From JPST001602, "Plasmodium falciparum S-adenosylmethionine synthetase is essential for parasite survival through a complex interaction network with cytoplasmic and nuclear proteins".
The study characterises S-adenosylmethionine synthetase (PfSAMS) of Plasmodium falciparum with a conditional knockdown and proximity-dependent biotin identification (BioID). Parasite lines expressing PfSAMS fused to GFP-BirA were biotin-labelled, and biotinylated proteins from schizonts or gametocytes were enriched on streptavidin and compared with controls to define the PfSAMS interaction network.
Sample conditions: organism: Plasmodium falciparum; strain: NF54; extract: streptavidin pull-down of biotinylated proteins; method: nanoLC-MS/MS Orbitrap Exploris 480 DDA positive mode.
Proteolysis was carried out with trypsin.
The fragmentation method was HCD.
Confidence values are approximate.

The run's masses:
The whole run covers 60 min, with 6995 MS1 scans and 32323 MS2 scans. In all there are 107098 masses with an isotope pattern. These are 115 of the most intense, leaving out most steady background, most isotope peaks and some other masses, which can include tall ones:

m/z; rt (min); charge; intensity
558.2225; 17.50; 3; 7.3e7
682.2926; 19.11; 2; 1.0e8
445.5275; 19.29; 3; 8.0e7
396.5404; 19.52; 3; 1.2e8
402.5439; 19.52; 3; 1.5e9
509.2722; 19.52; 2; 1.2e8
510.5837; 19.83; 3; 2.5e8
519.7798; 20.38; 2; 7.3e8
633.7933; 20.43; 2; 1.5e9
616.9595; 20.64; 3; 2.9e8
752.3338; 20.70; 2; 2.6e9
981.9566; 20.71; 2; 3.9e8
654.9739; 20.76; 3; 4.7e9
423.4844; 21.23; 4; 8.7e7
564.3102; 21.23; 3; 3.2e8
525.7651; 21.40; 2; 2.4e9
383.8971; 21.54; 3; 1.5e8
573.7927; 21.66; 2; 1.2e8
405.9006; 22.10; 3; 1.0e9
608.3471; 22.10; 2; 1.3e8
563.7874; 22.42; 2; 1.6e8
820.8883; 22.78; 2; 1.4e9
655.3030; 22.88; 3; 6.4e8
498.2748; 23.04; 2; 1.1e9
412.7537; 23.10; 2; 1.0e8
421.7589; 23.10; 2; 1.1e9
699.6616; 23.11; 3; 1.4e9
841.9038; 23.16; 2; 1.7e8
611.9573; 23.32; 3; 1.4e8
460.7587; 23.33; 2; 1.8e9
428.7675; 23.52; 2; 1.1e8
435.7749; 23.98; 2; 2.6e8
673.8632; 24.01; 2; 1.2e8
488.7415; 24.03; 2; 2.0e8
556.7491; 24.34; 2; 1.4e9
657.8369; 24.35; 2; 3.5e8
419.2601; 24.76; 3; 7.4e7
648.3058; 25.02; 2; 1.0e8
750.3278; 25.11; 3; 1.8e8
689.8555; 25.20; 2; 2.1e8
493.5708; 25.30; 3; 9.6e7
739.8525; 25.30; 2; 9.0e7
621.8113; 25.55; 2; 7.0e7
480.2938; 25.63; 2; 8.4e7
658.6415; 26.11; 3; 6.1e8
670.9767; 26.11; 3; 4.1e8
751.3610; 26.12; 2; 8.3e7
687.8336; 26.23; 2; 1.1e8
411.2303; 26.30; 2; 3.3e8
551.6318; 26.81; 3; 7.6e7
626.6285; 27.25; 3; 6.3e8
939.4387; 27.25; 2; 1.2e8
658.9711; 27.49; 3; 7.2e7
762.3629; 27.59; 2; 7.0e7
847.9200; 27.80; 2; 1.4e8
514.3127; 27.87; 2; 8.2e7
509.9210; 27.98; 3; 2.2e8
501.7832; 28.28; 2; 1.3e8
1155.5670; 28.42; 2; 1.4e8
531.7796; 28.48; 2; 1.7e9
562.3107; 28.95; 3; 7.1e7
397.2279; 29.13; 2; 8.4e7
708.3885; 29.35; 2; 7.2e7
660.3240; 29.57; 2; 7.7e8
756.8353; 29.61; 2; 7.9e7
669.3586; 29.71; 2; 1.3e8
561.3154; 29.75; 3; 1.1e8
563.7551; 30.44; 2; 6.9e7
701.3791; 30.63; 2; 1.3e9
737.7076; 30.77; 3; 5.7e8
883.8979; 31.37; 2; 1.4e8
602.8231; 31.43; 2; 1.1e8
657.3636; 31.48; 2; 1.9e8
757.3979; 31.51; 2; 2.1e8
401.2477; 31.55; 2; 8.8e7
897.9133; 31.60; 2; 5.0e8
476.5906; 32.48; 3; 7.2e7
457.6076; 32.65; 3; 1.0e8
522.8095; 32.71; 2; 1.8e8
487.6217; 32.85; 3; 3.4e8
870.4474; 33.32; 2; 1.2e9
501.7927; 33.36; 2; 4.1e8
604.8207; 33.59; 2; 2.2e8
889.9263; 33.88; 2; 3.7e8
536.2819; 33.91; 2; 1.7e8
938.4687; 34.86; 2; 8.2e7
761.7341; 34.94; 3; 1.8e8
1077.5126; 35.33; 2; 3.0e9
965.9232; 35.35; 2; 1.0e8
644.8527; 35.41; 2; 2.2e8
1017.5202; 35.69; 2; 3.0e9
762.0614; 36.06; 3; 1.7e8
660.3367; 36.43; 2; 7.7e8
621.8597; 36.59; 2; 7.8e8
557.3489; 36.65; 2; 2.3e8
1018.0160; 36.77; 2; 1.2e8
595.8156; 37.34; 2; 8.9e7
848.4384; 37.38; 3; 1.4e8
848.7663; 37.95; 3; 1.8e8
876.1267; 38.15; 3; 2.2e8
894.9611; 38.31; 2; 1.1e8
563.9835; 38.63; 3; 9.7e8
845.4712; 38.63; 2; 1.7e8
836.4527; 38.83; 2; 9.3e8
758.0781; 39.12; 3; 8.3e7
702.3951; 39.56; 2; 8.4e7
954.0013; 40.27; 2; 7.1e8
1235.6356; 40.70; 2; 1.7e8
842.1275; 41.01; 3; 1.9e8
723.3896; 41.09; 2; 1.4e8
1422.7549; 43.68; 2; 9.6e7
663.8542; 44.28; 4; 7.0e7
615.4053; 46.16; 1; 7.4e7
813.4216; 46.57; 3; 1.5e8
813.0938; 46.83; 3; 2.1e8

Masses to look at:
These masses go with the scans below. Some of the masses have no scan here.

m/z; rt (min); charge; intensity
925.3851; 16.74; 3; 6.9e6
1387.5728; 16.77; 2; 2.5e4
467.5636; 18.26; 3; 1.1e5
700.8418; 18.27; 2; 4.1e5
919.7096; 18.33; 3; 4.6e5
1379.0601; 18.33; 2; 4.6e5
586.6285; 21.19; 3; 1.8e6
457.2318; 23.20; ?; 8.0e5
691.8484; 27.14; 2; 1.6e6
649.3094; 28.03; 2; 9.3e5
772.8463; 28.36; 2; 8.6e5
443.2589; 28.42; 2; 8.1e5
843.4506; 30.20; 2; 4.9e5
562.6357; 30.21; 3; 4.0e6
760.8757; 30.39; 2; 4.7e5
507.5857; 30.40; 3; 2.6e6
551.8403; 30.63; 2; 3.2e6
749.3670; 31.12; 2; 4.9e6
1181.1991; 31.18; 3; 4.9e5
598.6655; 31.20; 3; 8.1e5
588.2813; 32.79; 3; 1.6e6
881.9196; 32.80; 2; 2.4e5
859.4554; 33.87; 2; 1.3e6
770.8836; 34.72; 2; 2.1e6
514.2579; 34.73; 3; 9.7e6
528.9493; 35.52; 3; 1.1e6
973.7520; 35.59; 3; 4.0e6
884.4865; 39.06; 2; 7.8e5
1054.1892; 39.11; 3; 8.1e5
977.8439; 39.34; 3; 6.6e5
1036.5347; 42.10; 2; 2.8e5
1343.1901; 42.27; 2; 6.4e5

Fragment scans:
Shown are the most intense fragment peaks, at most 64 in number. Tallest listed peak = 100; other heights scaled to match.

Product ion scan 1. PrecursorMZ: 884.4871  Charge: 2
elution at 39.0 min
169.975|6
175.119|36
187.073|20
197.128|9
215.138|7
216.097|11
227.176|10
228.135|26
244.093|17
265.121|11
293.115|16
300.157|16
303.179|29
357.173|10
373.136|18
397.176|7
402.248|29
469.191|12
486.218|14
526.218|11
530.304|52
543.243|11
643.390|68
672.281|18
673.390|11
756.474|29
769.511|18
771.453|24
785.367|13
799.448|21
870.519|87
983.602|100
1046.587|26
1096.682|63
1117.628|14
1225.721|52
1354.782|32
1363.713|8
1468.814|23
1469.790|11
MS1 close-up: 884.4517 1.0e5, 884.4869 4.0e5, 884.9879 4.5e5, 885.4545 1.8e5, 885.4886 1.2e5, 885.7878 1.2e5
Fragment ions: [(175.12, "y1 +R"), (303.18, "y2 +Q"), (402.25, "y3 +V"), (530.30, "y4 +Q"), (643.39, "y5 +I"), (756.47, "y6 +I"), (870.52, "y7 +N"), (983.60, "y8 +L"), (1096.68, "y9 +L"), (1225.72, "y10 +E"), (1354.78, "y11 +E"), (1468.81, "y12 +N"), (187.07, "b2 +GE"), (300.16, "b3 +I"), (543.24, "b5 +NE"), (672.28, "b6 +E"), (785.37, "b7 +L"), (397.18, "b4-NH3"), (526.22, "b5-NH3"), (216.10, "int NE-CO"), (227.18, "int LL"), (228.14, "int IN"), (244.09, "int NE"), (373.14, "int NEE"), (486.22, "int EINE")]
Peptide call: GEINEELLNIIQVQR
Conf.: confident, 99%

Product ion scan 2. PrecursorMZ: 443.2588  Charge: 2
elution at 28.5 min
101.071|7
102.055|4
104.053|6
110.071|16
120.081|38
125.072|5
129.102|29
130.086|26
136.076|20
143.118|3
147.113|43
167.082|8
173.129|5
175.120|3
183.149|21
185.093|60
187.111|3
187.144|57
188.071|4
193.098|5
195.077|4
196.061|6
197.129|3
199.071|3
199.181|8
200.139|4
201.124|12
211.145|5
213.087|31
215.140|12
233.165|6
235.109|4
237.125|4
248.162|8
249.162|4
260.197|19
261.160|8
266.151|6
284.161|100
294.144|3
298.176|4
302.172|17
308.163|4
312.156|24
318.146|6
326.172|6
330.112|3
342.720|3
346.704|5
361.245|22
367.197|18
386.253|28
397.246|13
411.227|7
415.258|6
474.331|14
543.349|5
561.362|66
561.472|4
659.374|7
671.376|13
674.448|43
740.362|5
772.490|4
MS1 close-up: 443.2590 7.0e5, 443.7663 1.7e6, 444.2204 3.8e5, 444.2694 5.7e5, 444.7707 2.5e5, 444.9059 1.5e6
Fragment ions: [(147.11, "y1 +K"), (248.16, "y2 +T"), (411.23, "y3 +Y"), (671.38, "y5 +LF"), (215.14, "b2 +TI"), (129.10, "y1-H2O"), (130.09, "y1-NH3"), (197.13, "b2-H2O"), (187.14, "a2"), (120.08, "Imm-F"), (136.08, "Imm-Y")]
Peptide call: TILFYTK
Conf.: fairly confident, 85%

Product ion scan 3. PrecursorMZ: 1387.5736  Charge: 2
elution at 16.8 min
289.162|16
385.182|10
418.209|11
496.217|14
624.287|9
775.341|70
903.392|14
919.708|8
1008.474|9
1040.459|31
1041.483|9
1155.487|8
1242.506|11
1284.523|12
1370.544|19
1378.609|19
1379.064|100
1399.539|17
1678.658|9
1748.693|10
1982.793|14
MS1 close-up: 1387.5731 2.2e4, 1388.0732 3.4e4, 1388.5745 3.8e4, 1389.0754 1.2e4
Fragment ions: [(289.16, "y3 +GGR"), (418.21, "y4 +E"), (775.34, "y7 +PEM"), (903.39, "y8 +Q"), (1040.46, "y9 +H"), (1155.49, "y10 +D"), (1284.52, "y11 +E"), (1399.54, "y12 +D"), (1748.69, "y15 +AYD"), (385.18, "b3 +QQQ"), (496.22, "b4-NH3"), (1982.79, "b16-NH3"), (1379.06, "p-NH3²⁺")]
Peptide call: QQQQQQQEAYDDEDHQPEMEGGR
Conf.: fairly confident, 90%

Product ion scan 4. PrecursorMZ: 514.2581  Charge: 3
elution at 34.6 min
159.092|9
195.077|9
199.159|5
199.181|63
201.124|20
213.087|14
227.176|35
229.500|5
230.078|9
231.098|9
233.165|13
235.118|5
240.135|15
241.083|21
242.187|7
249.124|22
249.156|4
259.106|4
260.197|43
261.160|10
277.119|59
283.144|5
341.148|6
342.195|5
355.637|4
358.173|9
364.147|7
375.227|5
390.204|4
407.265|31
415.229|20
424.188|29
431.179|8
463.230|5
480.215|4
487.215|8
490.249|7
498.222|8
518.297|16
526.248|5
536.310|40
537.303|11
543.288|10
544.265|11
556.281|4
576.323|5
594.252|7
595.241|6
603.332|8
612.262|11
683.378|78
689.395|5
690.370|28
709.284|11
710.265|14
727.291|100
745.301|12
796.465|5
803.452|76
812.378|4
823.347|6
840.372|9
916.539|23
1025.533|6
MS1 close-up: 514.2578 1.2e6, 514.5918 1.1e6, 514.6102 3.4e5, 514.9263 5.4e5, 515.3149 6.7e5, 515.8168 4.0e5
Fragment ions: [(260.20, "y2 +LK"), (407.27, "y3 +F"), (536.31, "y4 +E"), (683.38, "y5 +F"), (342.20, "y5²⁺"), (796.47, "y6 +L"), (1025.53, "y8 +ND"), (745.30, "b6"), (242.19, "y2-H2O"), (518.30, "y4-H2O"), (241.08, "b2-H2O"), (498.22, "b4-H2O"), (612.26, "b5-H2O"), (727.29, "b6-H2O"), (364.15, "b6-H2O²⁺"), (840.37, "b7-H2O"), (231.10, "a2"), (358.17, "int KND"), (390.20, "int LFE"), (424.19, "int FEF"), (487.22, "int EKND")]
Peptide call: EEEKNDLFEFLK
Conf.: confident, 99%
Probable co-eluting peptide: DLPHIIFYGAPGGGK/3 at m/z 514.61, with y5 415.23, b4 463.23, y7 543.29, b6 689.40

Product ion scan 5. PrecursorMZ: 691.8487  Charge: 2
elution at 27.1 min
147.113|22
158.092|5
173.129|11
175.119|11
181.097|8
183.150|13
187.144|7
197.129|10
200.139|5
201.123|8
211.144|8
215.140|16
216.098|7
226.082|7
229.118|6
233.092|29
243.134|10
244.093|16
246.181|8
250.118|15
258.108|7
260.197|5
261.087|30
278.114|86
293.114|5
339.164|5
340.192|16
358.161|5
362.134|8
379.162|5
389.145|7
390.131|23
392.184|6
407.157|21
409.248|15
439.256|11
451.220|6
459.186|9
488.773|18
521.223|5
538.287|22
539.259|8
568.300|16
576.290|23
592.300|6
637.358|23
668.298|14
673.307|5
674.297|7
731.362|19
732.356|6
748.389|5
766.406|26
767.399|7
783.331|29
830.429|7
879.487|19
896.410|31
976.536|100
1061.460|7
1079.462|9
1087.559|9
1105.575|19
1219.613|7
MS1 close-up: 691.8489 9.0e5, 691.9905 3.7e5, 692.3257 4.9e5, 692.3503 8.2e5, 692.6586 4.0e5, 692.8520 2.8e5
Fragment ions: [(147.11, "y1 +K"), (246.18, "y2 +V"), (409.25, "y3 +Y"), (538.29, "y4 +E"), (637.36, "y5 +V"), (766.41, "y6 +E"), (879.49, "y7 +I"), (976.54, "y8 +P"), (488.77, "y8²⁺"), (1105.58, "y9 +E"), (1219.61, "y10 +N"), (278.11, "b2 +YN"), (407.16, "b3 +E"), (748.39, "y6-H2O"), (1087.56, "y9-H2O"), (261.09, "b2-NH3"), (389.15, "b3-H2O"), (390.13, "b3-NH3"), (250.12, "a2"), (379.16, "a3"), (183.15, "int PI-CO"), (201.12, "int EV-CO"), (211.14, "int PI"), (216.10, "int NE-CO"), (226.08, "int NE-H2O"), (229.12, "int EV"), (244.09, "int NE"), (293.11, "int EY"), (358.16, "int EVE"), (392.18, "int VEY"), (439.26, "int PIEV"), (521.22, "int EVEY"), (568.30, "int PIEVE"), (731.36, "int PIEVEY")]
Peptide call: YNEPIEVEYVK
Conf.: confident, 99%
Probable co-eluting peptide: ELNLEHDNNVLDEYNSR/3 at m/z 691.99, with y1 175.12, b2 243.13, y4 539.26, y5 668.30, y6 783.33, y7 896.41

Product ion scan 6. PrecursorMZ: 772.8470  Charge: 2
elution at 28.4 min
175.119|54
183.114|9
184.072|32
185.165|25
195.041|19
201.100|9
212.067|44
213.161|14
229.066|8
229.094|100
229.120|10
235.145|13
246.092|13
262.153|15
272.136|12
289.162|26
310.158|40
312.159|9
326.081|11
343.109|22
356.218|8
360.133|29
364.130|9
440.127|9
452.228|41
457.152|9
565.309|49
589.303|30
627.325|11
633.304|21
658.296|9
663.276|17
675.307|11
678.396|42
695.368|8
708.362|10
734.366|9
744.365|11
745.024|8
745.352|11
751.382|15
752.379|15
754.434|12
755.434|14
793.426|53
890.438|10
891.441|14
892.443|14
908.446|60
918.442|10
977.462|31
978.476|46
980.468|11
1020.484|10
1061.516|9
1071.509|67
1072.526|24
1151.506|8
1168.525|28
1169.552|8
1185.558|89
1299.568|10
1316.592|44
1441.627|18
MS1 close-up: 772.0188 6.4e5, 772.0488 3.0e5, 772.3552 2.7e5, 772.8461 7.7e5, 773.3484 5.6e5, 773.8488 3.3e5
Fragment ions: [(175.12, "y1 +R"), (289.16, "y2 +N"), (452.23, "y3 +Y"), (565.31, "y4 +L"), (678.40, "y5 +I"), (793.43, "y6 +D"), (908.45, "y7 +D"), (1071.51, "y8 +Y"), (1185.56, "y9 +N"), (1316.59, "y10 +M"), (229.09, "b2 +NN"), (360.13, "b3 +M"), (272.14, "y2-NH3"), (890.44, "y7-H2O"), (1168.53, "y9-NH3"), (1299.57, "y10-NH3"), (212.07, "b2-NH3"), (343.11, "b3-NH3"), (457.15, "b4-NH3"), (201.10, "a2"), (229.12, "int DI"), (246.09, "int NM")]
Peptide call: NNMNYDDILYNR
Conf.: confident, 99%

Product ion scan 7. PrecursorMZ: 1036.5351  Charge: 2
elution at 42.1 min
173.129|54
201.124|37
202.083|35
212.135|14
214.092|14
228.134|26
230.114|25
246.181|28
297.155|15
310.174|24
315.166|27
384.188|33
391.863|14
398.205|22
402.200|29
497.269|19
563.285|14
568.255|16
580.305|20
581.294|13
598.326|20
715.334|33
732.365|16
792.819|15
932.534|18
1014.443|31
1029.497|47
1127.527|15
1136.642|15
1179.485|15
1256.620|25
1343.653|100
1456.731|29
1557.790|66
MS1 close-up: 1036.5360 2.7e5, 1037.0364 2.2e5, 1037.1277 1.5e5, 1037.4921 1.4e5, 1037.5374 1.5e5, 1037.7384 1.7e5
Fragment ions: [(310.17, "y2 +YK"), (568.26, "y4 +EE"), (715.33, "y5 +F"), (1029.50, "y8 +NSL"), (1256.62, "y10 +NI"), (1343.65, "y11 +S"), (1456.73, "y12 +I"), (1557.79, "y13 +T"), (201.12, "b2 +SI"), (315.17, "b3 +N"), (402.20, "b4 +S"), (563.29, "y9-NH3²⁺"), (297.16, "b3-H2O"), (384.19, "b4-H2O"), (497.27, "b5-H2O"), (598.33, "b6-H2O"), (173.13, "a2"), (202.08, "int NS"), (228.13, "int IN")]
Peptide call: SINSLTISNINSLFEEYK
Conf.: confident, 99%

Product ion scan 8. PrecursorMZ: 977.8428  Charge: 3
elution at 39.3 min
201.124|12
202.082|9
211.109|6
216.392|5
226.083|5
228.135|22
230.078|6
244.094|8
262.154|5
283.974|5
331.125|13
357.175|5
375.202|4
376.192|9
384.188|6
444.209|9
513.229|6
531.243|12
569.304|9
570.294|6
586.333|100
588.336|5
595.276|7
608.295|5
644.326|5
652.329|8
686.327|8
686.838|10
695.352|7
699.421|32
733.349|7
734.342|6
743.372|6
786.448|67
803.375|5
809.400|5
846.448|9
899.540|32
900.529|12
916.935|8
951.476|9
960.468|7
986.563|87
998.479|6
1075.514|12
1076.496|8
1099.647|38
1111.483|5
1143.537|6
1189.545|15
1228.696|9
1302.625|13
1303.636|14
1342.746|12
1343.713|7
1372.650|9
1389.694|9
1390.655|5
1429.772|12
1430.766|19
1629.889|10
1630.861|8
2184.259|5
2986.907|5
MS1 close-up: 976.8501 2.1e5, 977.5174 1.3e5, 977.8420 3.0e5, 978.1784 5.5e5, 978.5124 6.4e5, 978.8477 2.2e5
Fragment ions: [(262.15, "y2 +SR"), (376.19, "y3 +N"), (586.33, "y5 +PI"), (699.42, "y6 +L"), (786.45, "y7 +S"), (899.54, "y8 +L"), (986.56, "y9 +S"), (1099.65, "y10 +I"), (1228.70, "y11 +E"), (1342.75, "y12 +N"), (1429.77, "y13 +S"), (1629.89, "y15 +SL"), (228.14, "b2 +IN"), (375.20, "b3 +F"), (733.35, "b6 +DKD"), (846.45, "b7 +I"), (960.47, "b8 +N"), (1075.51, "b9 +D"), (1189.55, "b10 +N"), (595.28, "b10²⁺"), (1302.63, "b11 +I"), (916.94, "b16²⁺"), (569.30, "y5-NH3"), (1343.71, "y24-H2O²⁺"), (211.11, "b2-NH3"), (1372.65, "b12-NH3"), (686.33, "b12-H2O²⁺"), (743.37, "b13-NH3²⁺"), (201.12, "int IS"), (202.08, "int SN"), (226.08, "int NE-H2O"), (230.08, "int ND"), (244.09, "int NE"), (331.13, "int SNE"), (357.18, "int NEI"), (444.21, "int LSNE"), (1303.64, "b11 13C"), (1430.77, "y13 13C")]
Peptide call: INFDKDINDNISLSNEISLSLPINSR
Conf.: confident, 99%

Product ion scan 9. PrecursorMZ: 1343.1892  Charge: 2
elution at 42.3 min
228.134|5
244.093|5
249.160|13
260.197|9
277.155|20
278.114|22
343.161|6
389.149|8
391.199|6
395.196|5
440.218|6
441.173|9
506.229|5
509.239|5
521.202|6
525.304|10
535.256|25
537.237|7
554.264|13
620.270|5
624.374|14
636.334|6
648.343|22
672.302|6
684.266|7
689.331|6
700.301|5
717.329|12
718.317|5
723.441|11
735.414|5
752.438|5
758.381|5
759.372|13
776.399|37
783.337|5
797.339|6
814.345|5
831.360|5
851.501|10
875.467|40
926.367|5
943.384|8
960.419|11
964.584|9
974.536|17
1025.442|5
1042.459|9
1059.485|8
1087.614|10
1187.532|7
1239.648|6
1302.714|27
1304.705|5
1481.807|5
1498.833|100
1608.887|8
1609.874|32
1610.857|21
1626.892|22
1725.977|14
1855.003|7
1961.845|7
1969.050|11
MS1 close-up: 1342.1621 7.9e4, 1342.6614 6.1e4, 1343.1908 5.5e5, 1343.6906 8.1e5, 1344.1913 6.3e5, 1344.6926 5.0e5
Fragment ions: [(260.20, "y2 +IK"), (535.26, "y4 +C(cam)D"), (648.34, "y5 +I"), (776.40, "y6 +Q"), (875.47, "y7 +V"), (974.54, "y8 +V"), (1087.61, "y9 +L"), (1302.71, "y11 +SQ"), (1498.83, "y13 +PV"), (1626.89, "y14 +Q"), (1725.98, "y15 +V"), (1855.00, "y16 +E"), (1969.05, "y17 +N"), (277.16, "b2 +YL"), (440.22, "b3 +Y"), (554.26, "b4 +N"), (717.33, "b5 +Y"), (831.36, "b6 +N"), (960.42, "b7 +E"), (1059.49, "b8 +V"), (1187.53, "b9 +Q"), (758.38, "y6-H2O"), (759.37, "y6-NH3"), (1481.81, "y13-NH3"), (1608.89, "y14-H2O"), (1609.87, "y14-NH3"), (537.24, "b4-NH3"), (700.30, "b5-NH3"), (814.35, "b6-NH3"), (943.38, "b7-NH3"), (1042.46, "b8-NH3"), (249.16, "a2"), (689.33, "a5"), (228.13, "int VQ"), (244.09, "int NE"), (278.11, "int YN"), (343.16, "int NEV"), (389.15, "int IC(cam)D"), (391.20, "int LYN"), (506.23, "int YNEV"), (521.20, "int NYNE"), (525.30, "int PVSQL"), (624.37, "int PVSQLV")]
Peptide call: YLYNYNEVQPVSQLVVQIC(cam)DIK
Conf.: confident, 99%

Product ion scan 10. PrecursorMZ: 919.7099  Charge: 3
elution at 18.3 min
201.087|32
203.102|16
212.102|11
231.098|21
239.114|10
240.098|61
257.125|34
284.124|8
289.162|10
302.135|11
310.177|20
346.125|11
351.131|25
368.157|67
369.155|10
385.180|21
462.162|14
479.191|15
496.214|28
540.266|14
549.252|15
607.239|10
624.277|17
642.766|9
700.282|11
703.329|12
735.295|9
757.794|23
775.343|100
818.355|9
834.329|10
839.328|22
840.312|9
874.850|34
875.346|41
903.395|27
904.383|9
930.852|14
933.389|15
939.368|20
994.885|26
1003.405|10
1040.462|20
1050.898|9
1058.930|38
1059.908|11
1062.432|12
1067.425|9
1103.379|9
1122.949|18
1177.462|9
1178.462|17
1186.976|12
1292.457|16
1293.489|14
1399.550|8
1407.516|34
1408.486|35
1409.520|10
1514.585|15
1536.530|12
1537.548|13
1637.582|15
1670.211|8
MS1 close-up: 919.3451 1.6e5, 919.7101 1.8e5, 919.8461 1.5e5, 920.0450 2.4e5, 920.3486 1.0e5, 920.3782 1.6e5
Against scan 3, the neutral mass is about 17.02 Da lighter. The peaks in common include scan 3's y3, y7, y8, y9 and y12. Shifted by that mass: scan 3's b3 to 368.16.
Fragment ions: [(289.16, "y3 +GGR"), (549.25, "y5 +ME"), (775.34, "y7 +PE"), (903.40, "y8 +Q"), (1040.46, "y9 +H"), (642.77, "y11²⁺ +ED"), (1399.55, "y12 +D"), (700.28, "y12²⁺"), (1514.59, "y13 +D"), (757.79, "y13²⁺"), (839.33, "y14²⁺ +Y"), (874.85, "y15²⁺ +A"), (939.37, "y16²⁺ +E"), (1003.41, "y17²⁺ +Q"), (1067.43, "y18²⁺ +Q"), (240.10, "b2 +(pyro)-QQ"), (368.16, "b3 +Q"), (496.21, "b4 +Q"), (624.28, "b5 +Q"), (930.85, "y16-NH3²⁺"), (994.89, "y17-NH3²⁺"), (1122.95, "y19-NH3²⁺"), (1186.98, "y20-NH3²⁺"), (351.13, "b3-NH3"), (479.19, "b4-NH3"), (212.10, "a2"), (201.09, "int EA"), (257.13, "int QQ"), (875.35, "y15²⁺ 13C")]
Peptide call: (pyro)-QQQQQQQEAYDDEDHQPEMEGGR
Conf.: confident, 99%

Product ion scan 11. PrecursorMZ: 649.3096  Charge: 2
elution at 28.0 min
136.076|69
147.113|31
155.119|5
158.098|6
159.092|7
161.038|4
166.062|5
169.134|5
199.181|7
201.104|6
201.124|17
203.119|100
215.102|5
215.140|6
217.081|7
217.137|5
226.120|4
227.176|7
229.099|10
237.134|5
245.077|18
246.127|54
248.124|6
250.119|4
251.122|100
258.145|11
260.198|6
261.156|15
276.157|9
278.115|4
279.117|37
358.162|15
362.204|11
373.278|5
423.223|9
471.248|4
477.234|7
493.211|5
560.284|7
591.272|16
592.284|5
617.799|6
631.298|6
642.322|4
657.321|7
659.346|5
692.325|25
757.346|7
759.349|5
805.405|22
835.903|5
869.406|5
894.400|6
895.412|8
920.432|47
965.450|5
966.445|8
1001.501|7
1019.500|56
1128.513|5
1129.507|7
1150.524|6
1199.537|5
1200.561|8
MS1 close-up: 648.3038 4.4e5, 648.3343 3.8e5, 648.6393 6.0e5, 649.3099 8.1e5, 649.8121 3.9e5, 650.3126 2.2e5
Fragment ions: [(147.11, "y1 +K"), (261.16, "y2 +N"), (362.20, "y3 +T"), (477.23, "y4 +D"), (591.27, "y5 +N"), (692.33, "y6 +T"), (805.41, "y7 +L"), (920.43, "y8 +D"), (1019.50, "y9 +V"), (279.12, "b2 +FM"), (493.21, "b4 +VD"), (251.12, "a2"), (215.10, "int VD"), (215.14, "int LT"), (217.08, "int DT")]
Peptide call: FMVDLTNDTNK
Conf.: confident, 99%

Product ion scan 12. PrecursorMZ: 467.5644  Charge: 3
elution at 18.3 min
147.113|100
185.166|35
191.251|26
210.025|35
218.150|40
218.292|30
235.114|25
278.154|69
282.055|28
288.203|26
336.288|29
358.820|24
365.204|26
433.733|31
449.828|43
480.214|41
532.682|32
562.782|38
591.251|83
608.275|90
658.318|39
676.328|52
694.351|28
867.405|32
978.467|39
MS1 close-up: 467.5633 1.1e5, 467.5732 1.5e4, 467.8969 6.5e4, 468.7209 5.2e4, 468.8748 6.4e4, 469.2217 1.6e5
Fragment ions: [(147.11, "y1 +K"), (278.15, "y2 +M"), (480.21, "y4 +SD"), (608.28, "y5 +Q"), (591.25, "y5-NH3"), (676.33, "b6-H2O")]
Peptide call: KFSETTVQSDMK
Conf.: fairly confident, 90%

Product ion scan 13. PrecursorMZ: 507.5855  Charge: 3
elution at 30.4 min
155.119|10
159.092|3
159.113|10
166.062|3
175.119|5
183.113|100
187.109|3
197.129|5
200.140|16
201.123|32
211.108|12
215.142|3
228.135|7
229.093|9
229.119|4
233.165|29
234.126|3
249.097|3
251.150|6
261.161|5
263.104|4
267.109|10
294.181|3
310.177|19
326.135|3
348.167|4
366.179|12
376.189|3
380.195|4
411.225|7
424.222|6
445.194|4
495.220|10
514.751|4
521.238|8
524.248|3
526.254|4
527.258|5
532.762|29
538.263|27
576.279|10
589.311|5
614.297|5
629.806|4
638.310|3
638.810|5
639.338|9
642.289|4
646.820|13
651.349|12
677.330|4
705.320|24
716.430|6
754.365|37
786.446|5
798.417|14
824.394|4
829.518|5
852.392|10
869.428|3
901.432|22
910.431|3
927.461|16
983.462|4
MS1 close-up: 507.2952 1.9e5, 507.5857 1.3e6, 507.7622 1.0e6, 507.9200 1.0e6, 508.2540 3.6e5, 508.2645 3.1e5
Fragment ions: [(310.18, "y2 +YK"), (424.22, "y3 +N"), (538.26, "y4 +N"), (651.35, "y5 +I"), (798.42, "y6 +F"), (927.46, "y7 +E"), (532.76, "y8²⁺ +H"), (589.31, "y9²⁺ +L"), (646.82, "y10²⁺ +D"), (229.12, "b2 +EV"), (521.24, "y4-NH3"), (910.43, "y7-NH3"), (524.25, "y8-NH3²⁺"), (638.31, "y10-NH3²⁺"), (211.11, "b2-H2O"), (326.14, "b3-H2O"), (576.28, "b5-H2O"), (705.32, "b6-H2O"), (852.39, "b7-H2O"), (201.12, "a2"), (366.18, "int DLH"), (380.20, "int LHE"), (495.22, "int DLHE")]
Peptide call: EVDLHEFINNYK
Conf.: confident, 99%

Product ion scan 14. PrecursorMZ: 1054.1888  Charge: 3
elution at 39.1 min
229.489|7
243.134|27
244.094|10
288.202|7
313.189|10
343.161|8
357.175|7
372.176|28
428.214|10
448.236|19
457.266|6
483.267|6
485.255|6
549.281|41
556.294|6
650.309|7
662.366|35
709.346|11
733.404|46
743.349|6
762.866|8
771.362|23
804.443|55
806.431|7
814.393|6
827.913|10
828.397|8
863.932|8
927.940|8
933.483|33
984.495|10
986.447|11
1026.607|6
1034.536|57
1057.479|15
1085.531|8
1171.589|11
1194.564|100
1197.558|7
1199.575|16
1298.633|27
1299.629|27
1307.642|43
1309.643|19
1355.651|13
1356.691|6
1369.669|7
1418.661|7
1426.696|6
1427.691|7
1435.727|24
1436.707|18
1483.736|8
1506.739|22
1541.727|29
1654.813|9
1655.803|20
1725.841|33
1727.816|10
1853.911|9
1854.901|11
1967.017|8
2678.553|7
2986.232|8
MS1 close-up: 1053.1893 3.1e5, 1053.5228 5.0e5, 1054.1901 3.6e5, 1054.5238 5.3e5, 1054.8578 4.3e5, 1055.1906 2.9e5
Fragment ions: [(288.20, "y2 +IR"), (448.24, "y3 +C(cam)"), (549.28, "y4 +T"), (662.37, "y5 +L"), (733.40, "y6 +A"), (804.44, "y7 +A"), (933.48, "y8 +E"), (1034.54, "y9 +T"), (1194.56, "y10 +C(cam)"), (1307.64, "y11 +L"), (1435.73, "y12 +Q"), (1506.74, "y13 +A"), (243.13, "b2 +LE"), (372.18, "b3 +E"), (485.26, "b4 +L"), (556.29, "b5 +A"), (1199.58, "b11"), (1298.63, "b12 +V"), (1355.65, "b13 +G"), (1426.70, "b14 +A"), (1541.73, "b15 +D"), (771.36, "b15²⁺"), (1654.81, "b16 +L"), (827.91, "b16²⁺"), (1725.84, "b17 +A"), (1853.91, "b18 +Q"), (1967.02, "b19 +L"), (1418.66, "y12-NH3"), (709.35, "y12-H2O²⁺"), (762.87, "b15-NH3²⁺"), (457.27, "a4"), (244.09, "int GAD"), (313.19, "int LAQ"), (343.16, "int VGAD"), (357.18, "int GADL"), (428.21, "int DLAQ"), (1299.63, "b12 13C"), (1427.69, "b14 13C"), (1854.90, "b18 13C")]
Peptide call: LEELASNTHGFVGADLAQLC(cam)TEAALTC(cam)IR
Conf.: confident, 99%

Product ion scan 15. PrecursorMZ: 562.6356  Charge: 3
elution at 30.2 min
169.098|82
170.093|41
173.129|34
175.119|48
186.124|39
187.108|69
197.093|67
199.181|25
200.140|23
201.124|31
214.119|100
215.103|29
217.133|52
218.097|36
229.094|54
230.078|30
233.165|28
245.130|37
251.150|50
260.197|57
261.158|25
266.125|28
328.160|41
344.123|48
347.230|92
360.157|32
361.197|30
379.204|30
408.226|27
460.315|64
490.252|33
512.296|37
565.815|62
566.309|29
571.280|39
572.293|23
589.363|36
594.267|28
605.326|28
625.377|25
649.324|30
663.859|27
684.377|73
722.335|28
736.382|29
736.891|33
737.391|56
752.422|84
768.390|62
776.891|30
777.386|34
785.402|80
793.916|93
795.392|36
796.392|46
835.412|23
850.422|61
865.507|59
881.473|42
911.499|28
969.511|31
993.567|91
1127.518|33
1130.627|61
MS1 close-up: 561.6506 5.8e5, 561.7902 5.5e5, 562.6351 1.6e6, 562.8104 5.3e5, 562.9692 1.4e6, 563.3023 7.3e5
Fragment ions: [(260.20, "y2 +LK"), (347.23, "y3 +S"), (460.32, "y4 +I"), (589.36, "y5 +E"), (752.42, "y6 +Y"), (865.51, "y7 +I"), (993.57, "y8 +Q"), (1130.63, "y9 +H"), (565.82, "y9²⁺"), (736.89, "y12²⁺ +NDL"), (793.92, "y13²⁺ +N"), (214.12, "b2 +VN"), (328.16, "b3 +N"), (785.40, "y13-NH3²⁺"), (197.09, "b2-NH3"), (186.12, "a2"), (344.12, "int NND"), (737.39, "y12²⁺ 13C")]
Peptide call: VNNDLHQIYEISLK
Conf.: confident, 99%

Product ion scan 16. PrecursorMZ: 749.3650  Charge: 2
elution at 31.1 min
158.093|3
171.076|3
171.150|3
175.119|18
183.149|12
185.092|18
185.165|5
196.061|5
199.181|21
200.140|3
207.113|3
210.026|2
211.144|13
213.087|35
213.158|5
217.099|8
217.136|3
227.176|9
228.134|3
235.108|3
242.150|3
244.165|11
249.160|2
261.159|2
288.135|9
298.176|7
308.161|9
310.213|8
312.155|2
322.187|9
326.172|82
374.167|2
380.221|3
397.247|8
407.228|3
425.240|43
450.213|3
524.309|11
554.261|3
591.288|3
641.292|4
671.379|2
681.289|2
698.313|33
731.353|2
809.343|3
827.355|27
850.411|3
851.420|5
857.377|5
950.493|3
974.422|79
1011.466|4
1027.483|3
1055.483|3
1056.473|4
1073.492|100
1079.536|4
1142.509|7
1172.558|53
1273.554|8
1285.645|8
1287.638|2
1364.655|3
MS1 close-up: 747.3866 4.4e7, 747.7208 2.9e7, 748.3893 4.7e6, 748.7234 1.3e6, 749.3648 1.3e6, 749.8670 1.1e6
Fragment ions: [(175.12, "y1 +R"), (554.26, "y4 +YSE"), (641.29, "y5 +S"), (698.31, "y6 +G"), (827.36, "y7 +E"), (974.42, "y8 +F"), (1073.49, "y9 +V"), (1172.56, "y10 +V"), (1285.65, "y11 +I"), (213.09, "b2 +DP"), (326.17, "b3 +I"), (425.24, "b4 +V"), (524.31, "b5 +V"), (671.38, "b6 +F"), (158.09, "y1-NH3"), (374.17, "y3-NH3"), (681.29, "y6-NH3"), (809.34, "y7-H2O"), (1055.48, "y9-H2O"), (1056.47, "y9-NH3"), (308.16, "b3-H2O"), (407.23, "b4-H2O"), (185.09, "a2"), (298.18, "a3"), (397.25, "a4"), (183.15, "int PI-CO"), (185.17, "int IV-CO"), (211.14, "int PI"), (213.16, "int IV"), (310.21, "int PIV")]
Peptide call: DPIVVFEGSYSER
Conf.: confident, 99%

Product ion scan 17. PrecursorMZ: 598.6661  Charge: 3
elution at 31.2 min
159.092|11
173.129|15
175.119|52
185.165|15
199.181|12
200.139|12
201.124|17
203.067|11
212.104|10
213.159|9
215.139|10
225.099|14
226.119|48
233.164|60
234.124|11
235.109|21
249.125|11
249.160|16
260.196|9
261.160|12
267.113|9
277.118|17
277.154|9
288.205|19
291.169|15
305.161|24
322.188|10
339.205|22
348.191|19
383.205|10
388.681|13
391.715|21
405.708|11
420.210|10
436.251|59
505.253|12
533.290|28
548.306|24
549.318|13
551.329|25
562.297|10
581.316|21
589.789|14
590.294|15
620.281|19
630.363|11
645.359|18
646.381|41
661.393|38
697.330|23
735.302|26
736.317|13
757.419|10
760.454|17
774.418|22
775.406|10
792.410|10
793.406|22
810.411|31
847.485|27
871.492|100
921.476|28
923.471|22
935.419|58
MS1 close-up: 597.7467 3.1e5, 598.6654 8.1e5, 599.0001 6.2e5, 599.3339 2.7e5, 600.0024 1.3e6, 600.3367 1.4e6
Fragment ions: [(291.17, "y3 +SGK"), (420.21, "y4 +E"), (533.29, "y5 +L"), (646.38, "y6 +I"), (871.49, "y8 +PQ"), (436.25, "y8²⁺"), (212.10, "b2 +NP"), (697.33, "b6"), (810.41, "b7 +L"), (405.71, "b7²⁺"), (757.42, "y7-NH3"), (792.41, "b7-H2O"), (339.21, "int LPQ")]
Peptide call: NPNKNELLPQILESGK
Conf.: confident, 99%

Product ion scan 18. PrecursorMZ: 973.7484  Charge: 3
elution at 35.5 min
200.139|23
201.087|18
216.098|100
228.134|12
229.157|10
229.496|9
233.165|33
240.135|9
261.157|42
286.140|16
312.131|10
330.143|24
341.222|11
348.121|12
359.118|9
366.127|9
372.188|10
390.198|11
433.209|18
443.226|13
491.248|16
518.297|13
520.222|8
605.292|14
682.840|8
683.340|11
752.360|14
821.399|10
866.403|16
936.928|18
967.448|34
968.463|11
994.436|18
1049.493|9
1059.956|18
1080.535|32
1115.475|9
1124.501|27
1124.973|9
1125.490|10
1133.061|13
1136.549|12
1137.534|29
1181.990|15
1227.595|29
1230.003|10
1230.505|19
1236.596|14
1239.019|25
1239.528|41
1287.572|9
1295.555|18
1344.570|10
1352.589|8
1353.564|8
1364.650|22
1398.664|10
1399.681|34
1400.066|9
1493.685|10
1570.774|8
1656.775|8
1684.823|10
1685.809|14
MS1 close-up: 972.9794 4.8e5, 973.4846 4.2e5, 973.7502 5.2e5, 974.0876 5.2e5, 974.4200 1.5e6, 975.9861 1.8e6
Fragment ions: [(261.16, "y2 +NK"), (390.20, "y3 +E"), (491.25, "y4 +T"), (605.29, "y5 +N"), (752.36, "y6 +F"), (866.40, "y7 +N"), (967.45, "y8 +T"), (1080.54, "y9 +L"), (1227.60, "y10 +F"), (1364.65, "y11 +H"), (682.84, "y11²⁺"), (1493.69, "y12 +E"), (1656.78, "y13 +Y"), (936.93, "y15²⁺ +SE"), (994.44, "y16²⁺ +D"), (1059.96, "y17²⁺ +M"), (1181.99, "y19²⁺ +DE"), (1239.02, "y20²⁺ +N"), (1295.56, "y21²⁺ +L"), (1352.59, "y22²⁺ +N"), (216.10, "b2 +NT"), (330.14, "b3 +N"), (443.23, "b4 +L"), (372.19, "y3-H2O"), (1115.48, "y18-H2O²⁺"), (1230.00, "y20-H2O²⁺"), (1230.51, "y20-NH3²⁺"), (312.13, "b3-H2O"), (200.14, "int NL-CO"), (228.13, "int NL"), (359.12, "int NDE"), (683.34, "y11²⁺ 13C"), (1239.53, "y20²⁺ 13C")]
Peptide call: NTNLNDEMDSEYEHFLTNFNTENK
Conf.: fairly confident, 90%

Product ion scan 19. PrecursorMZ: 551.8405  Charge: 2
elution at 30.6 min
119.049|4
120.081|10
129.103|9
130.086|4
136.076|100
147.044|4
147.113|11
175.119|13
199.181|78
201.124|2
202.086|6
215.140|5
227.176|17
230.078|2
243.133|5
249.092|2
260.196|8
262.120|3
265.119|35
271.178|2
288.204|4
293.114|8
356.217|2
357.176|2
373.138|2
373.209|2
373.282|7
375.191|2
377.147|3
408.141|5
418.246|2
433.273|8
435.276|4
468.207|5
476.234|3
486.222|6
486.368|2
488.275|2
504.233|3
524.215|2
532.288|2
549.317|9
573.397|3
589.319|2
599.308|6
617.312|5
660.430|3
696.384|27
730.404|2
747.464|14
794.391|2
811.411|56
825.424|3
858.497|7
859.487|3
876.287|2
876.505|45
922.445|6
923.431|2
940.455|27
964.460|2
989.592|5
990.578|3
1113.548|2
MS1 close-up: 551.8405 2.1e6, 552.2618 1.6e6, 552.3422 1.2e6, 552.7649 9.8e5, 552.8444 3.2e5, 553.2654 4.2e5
Fragment ions: [(147.11, "y1 +K"), (260.20, "y2 +L"), (373.28, "y3 +L"), (486.37, "y4 +L"), (573.40, "y5 +S"), (660.43, "y6 +S"), (747.46, "y7 +S"), (876.51, "y8 +E"), (989.59, "y9 +I"), (227.18, "b2 +LI"), (356.22, "b3 +E"), (617.31, "b6 +SSS"), (730.40, "b7 +L"), (129.10, "y1-H2O"), (130.09, "y1-NH3"), (858.50, "y8-H2O"), (859.49, "y8-NH3"), (599.31, "b6-H2O"), (199.18, "a2"), (589.32, "a6"), (375.19, "int SSSL")]
Peptide call: LIESSSLLLK
Conf.: confident, 99%
Probable co-eluting peptide: YEDFNFIR/2 at m/z 552.26, with y1 175.12, y2 288.20, b2 293.11, b3 408.14, y4 549.32, y5 696.38, y6 811.41, y7 940.46

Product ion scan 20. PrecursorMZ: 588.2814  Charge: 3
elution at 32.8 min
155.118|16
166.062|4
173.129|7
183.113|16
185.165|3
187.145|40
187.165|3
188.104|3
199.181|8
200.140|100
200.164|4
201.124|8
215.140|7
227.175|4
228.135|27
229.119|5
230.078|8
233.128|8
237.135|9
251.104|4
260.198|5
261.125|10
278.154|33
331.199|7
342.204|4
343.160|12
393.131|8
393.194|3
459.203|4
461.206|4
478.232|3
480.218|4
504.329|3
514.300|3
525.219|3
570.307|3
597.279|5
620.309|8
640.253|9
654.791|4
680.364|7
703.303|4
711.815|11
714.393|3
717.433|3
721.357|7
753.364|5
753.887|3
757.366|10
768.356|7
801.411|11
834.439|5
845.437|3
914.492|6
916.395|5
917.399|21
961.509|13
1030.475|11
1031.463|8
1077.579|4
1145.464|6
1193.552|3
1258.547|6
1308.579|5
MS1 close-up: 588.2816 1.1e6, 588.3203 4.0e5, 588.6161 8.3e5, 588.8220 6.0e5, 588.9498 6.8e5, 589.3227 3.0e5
Fragment ions: [(278.15, "y2 +MK"), (620.31, "y5 +NLD"), (757.37, "y6 +H"), (917.40, "y7 +C(cam)"), (459.20, "y7²⁺"), (1030.48, "y8 +I"), (1193.55, "y9 +Y"), (597.28, "y9²⁺"), (1308.58, "y10 +D"), (654.79, "y10²⁺"), (711.82, "y11²⁺ +N"), (768.36, "y12²⁺ +I"), (228.14, "b2 +NI"), (261.13, "y2-NH3"), (703.30, "y11-NH3²⁺"), (200.14, "a2"), (199.18, "int II-CO"), (201.12, "int LD-CO"), (227.18, "int II"), (229.12, "int LD"), (230.08, "int ND"), (343.16, "int IND"), (480.22, "int HNLD")]
Peptide call: NIINDYIC(cam)HNLDMK
Conf.: confident, 99%

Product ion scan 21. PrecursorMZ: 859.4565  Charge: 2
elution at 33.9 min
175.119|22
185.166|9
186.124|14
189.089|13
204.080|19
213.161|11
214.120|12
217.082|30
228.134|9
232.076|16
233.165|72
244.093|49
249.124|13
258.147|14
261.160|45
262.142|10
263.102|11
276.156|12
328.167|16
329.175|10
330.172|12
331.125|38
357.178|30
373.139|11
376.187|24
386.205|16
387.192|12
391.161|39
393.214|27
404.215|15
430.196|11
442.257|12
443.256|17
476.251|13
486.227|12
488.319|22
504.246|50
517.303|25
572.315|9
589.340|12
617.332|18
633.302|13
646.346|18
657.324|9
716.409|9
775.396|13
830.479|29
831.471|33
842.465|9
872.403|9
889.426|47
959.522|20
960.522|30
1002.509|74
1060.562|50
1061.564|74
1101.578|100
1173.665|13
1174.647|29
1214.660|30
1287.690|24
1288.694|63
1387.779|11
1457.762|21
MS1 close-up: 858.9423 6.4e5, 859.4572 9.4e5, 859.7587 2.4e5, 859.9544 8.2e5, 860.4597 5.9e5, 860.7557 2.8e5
Fragment ions: [(276.16, "y2 +EK"), (404.22, "y3 +Q"), (517.30, "y4 +L"), (646.35, "y5 +E"), (775.40, "y6 +E"), (889.43, "y7 +N"), (1002.51, "y8 +L"), (1101.58, "y9 +V"), (1214.66, "y10 +I"), (1457.76, "y12 +DQ"), (261.16, "b2 +IF"), (376.19, "b3 +D"), (504.25, "b4 +Q"), (617.33, "b5 +I"), (716.41, "b6 +V"), (258.15, "y2-H2O"), (386.21, "y3-H2O"), (387.19, "y3-NH3"), (872.40, "y7-NH3"), (486.23, "b4-H2O"), (233.17, "a2"), (476.25, "a4"), (589.34, "a5"), (185.17, "int IV-CO"), (213.16, "int IV"), (228.13, "int LN"), (244.09, "int DQ"), (263.10, "int FD"), (357.18, "int DQI"), (373.14, "int NEE"), (391.16, "int FDQ")]
Peptide call: IFDQIVLNEELQEK
Conf.: confident, 99%

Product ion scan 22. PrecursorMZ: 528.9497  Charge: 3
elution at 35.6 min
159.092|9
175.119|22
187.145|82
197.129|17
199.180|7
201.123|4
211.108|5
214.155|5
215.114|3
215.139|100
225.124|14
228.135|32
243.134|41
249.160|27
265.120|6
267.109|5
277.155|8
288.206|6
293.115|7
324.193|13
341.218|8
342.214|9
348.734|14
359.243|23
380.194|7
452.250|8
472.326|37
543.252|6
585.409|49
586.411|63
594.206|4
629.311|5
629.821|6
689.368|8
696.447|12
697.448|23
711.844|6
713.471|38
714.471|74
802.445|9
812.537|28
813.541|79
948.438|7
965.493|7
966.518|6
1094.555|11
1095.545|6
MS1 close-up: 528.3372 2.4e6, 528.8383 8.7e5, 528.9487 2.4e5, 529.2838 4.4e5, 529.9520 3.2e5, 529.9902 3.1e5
Fragment ions: [(689.37, "y5"), (802.45, "y6 +I"), (1094.56, "y8 +EY"), (629.31, "y9²⁺ +Y"), (215.14, "b2 +TL"), (197.13, "b2-H2O"), (187.15, "a2"), (380.19, "int IHE")]
Peptide call: TLIYEYIHEIYK
Conf.: confident, 99%
Probable co-eluting peptide: EIVQILALR/2 at m/z 527.83, with y1 175.12, b2 243.13, y2 288.21, y3 359.24, y4 472.33, y5 585.41, y6 713.47, y7 812.54

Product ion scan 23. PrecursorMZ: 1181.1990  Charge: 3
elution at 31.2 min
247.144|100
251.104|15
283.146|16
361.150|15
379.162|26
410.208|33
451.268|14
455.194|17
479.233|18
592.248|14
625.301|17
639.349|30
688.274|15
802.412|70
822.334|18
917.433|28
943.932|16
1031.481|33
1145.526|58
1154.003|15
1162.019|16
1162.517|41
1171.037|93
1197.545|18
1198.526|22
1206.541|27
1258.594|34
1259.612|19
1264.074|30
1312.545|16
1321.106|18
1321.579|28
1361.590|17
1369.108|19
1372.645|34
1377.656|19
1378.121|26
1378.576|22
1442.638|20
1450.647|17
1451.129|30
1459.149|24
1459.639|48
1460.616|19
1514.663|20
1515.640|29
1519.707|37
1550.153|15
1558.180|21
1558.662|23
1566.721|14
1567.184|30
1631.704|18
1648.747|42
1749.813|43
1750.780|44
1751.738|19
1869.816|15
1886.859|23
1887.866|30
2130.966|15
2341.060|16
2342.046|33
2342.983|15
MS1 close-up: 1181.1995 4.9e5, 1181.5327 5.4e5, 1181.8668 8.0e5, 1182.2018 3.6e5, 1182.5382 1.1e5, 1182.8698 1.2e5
Fragment ions: [(451.27, "y3 +YIR"), (639.35, "y5 +ST"), (802.41, "y6 +Y"), (917.43, "y7 +D"), (1031.48, "y8 +N"), (1145.53, "y9 +N"), (1258.59, "y10 +L"), (1372.65, "y11 +N"), (1519.71, "y12 +F"), (1648.75, "y13 +E"), (1749.81, "y14 +T"), (1886.86, "y15 +H"), (943.93, "y15²⁺"), (2341.06, "y19"), (1171.04, "y19²⁺"), (1206.54, "y20²⁺ +A"), (1459.15, "y24²⁺"), (247.14, "b2 +VF"), (410.21, "b3 +Y"), (625.30, "b5 +SQ"), (1869.82, "y15-NH3"), (1162.02, "y19-H2O²⁺"), (1162.52, "y19-NH3²⁺"), (1197.55, "y20-H2O²⁺"), (1369.11, "y23-NH3²⁺"), (1450.65, "y24-NH3²⁺"), (1514.66, "y25-NH3²⁺"), (1558.18, "y26-NH3²⁺"), (479.23, "b4-H2O"), (1361.59, "b23-H2O²⁺"), (251.10, "int YS"), (361.15, "int YSQ-H2O"), (379.16, "int YSQ"), (592.25, "int PNNEH"), (1459.64, "y24²⁺ 13C"), (1887.87, "y15 13C"), (2342.05, "y19 13C")]
Peptide call: VFYSQYNNNAPNNEHTEFNLNNDYSTYIR
Conf.: confident, 99%

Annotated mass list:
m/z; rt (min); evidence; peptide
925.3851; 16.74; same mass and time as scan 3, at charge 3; QQQQQQQEAYDDEDHQPEMEGGR
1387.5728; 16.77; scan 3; QQQQQQQEAYDDEDHQPEMEGGR
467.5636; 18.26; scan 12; KFSETTVQSDMK
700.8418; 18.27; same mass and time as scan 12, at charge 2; KFSETTVQSDMK
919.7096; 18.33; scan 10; (pyro)-QQQQQQQEAYDDEDHQPEMEGGR
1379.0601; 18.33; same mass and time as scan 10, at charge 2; (pyro)-QQQQQQQEAYDDEDHQPEMEGGR
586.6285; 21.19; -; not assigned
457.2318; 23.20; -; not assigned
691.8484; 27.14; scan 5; YNEPIEVEYVK
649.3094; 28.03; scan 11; FMVDLTNDTNK
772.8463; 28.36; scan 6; NNMNYDDILYNR
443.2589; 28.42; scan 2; TILFYTK
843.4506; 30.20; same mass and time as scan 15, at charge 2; VNNDLHQIYEISLK
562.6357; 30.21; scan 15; VNNDLHQIYEISLK
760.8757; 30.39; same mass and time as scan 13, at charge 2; EVDLHEFINNYK
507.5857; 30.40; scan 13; EVDLHEFINNYK
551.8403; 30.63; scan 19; LIESSSLLLK
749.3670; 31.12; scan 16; DPIVVFEGSYSER
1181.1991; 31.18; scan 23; VFYSQYNNNAPNNEHTEFNLNNDYSTYIR
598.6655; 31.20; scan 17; NPNKNELLPQILESGK
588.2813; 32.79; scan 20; NIINDYIC(cam)HNLDMK
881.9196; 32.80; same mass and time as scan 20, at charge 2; NIINDYIC(cam)HNLDMK
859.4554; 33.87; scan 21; IFDQIVLNEELQEK
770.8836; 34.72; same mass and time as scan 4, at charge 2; EEEKNDLFEFLK
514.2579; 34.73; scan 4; EEEKNDLFEFLK
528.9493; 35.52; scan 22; TLIYEYIHEIYK
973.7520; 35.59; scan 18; NTNLNDEMDSEYEHFLTNFNTENK
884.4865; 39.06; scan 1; GEINEELLNIIQVQR
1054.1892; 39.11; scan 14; LEELASNTHGFVGADLAQLC(cam)TEAALTC(cam)IR
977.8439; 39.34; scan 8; INFDKDINDNISLSNEISLSLPINSR
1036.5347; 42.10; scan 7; SINSLTISNINSLFEEYK
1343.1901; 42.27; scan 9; YLYNYNEVQPVSQLVVQIC(cam)DIK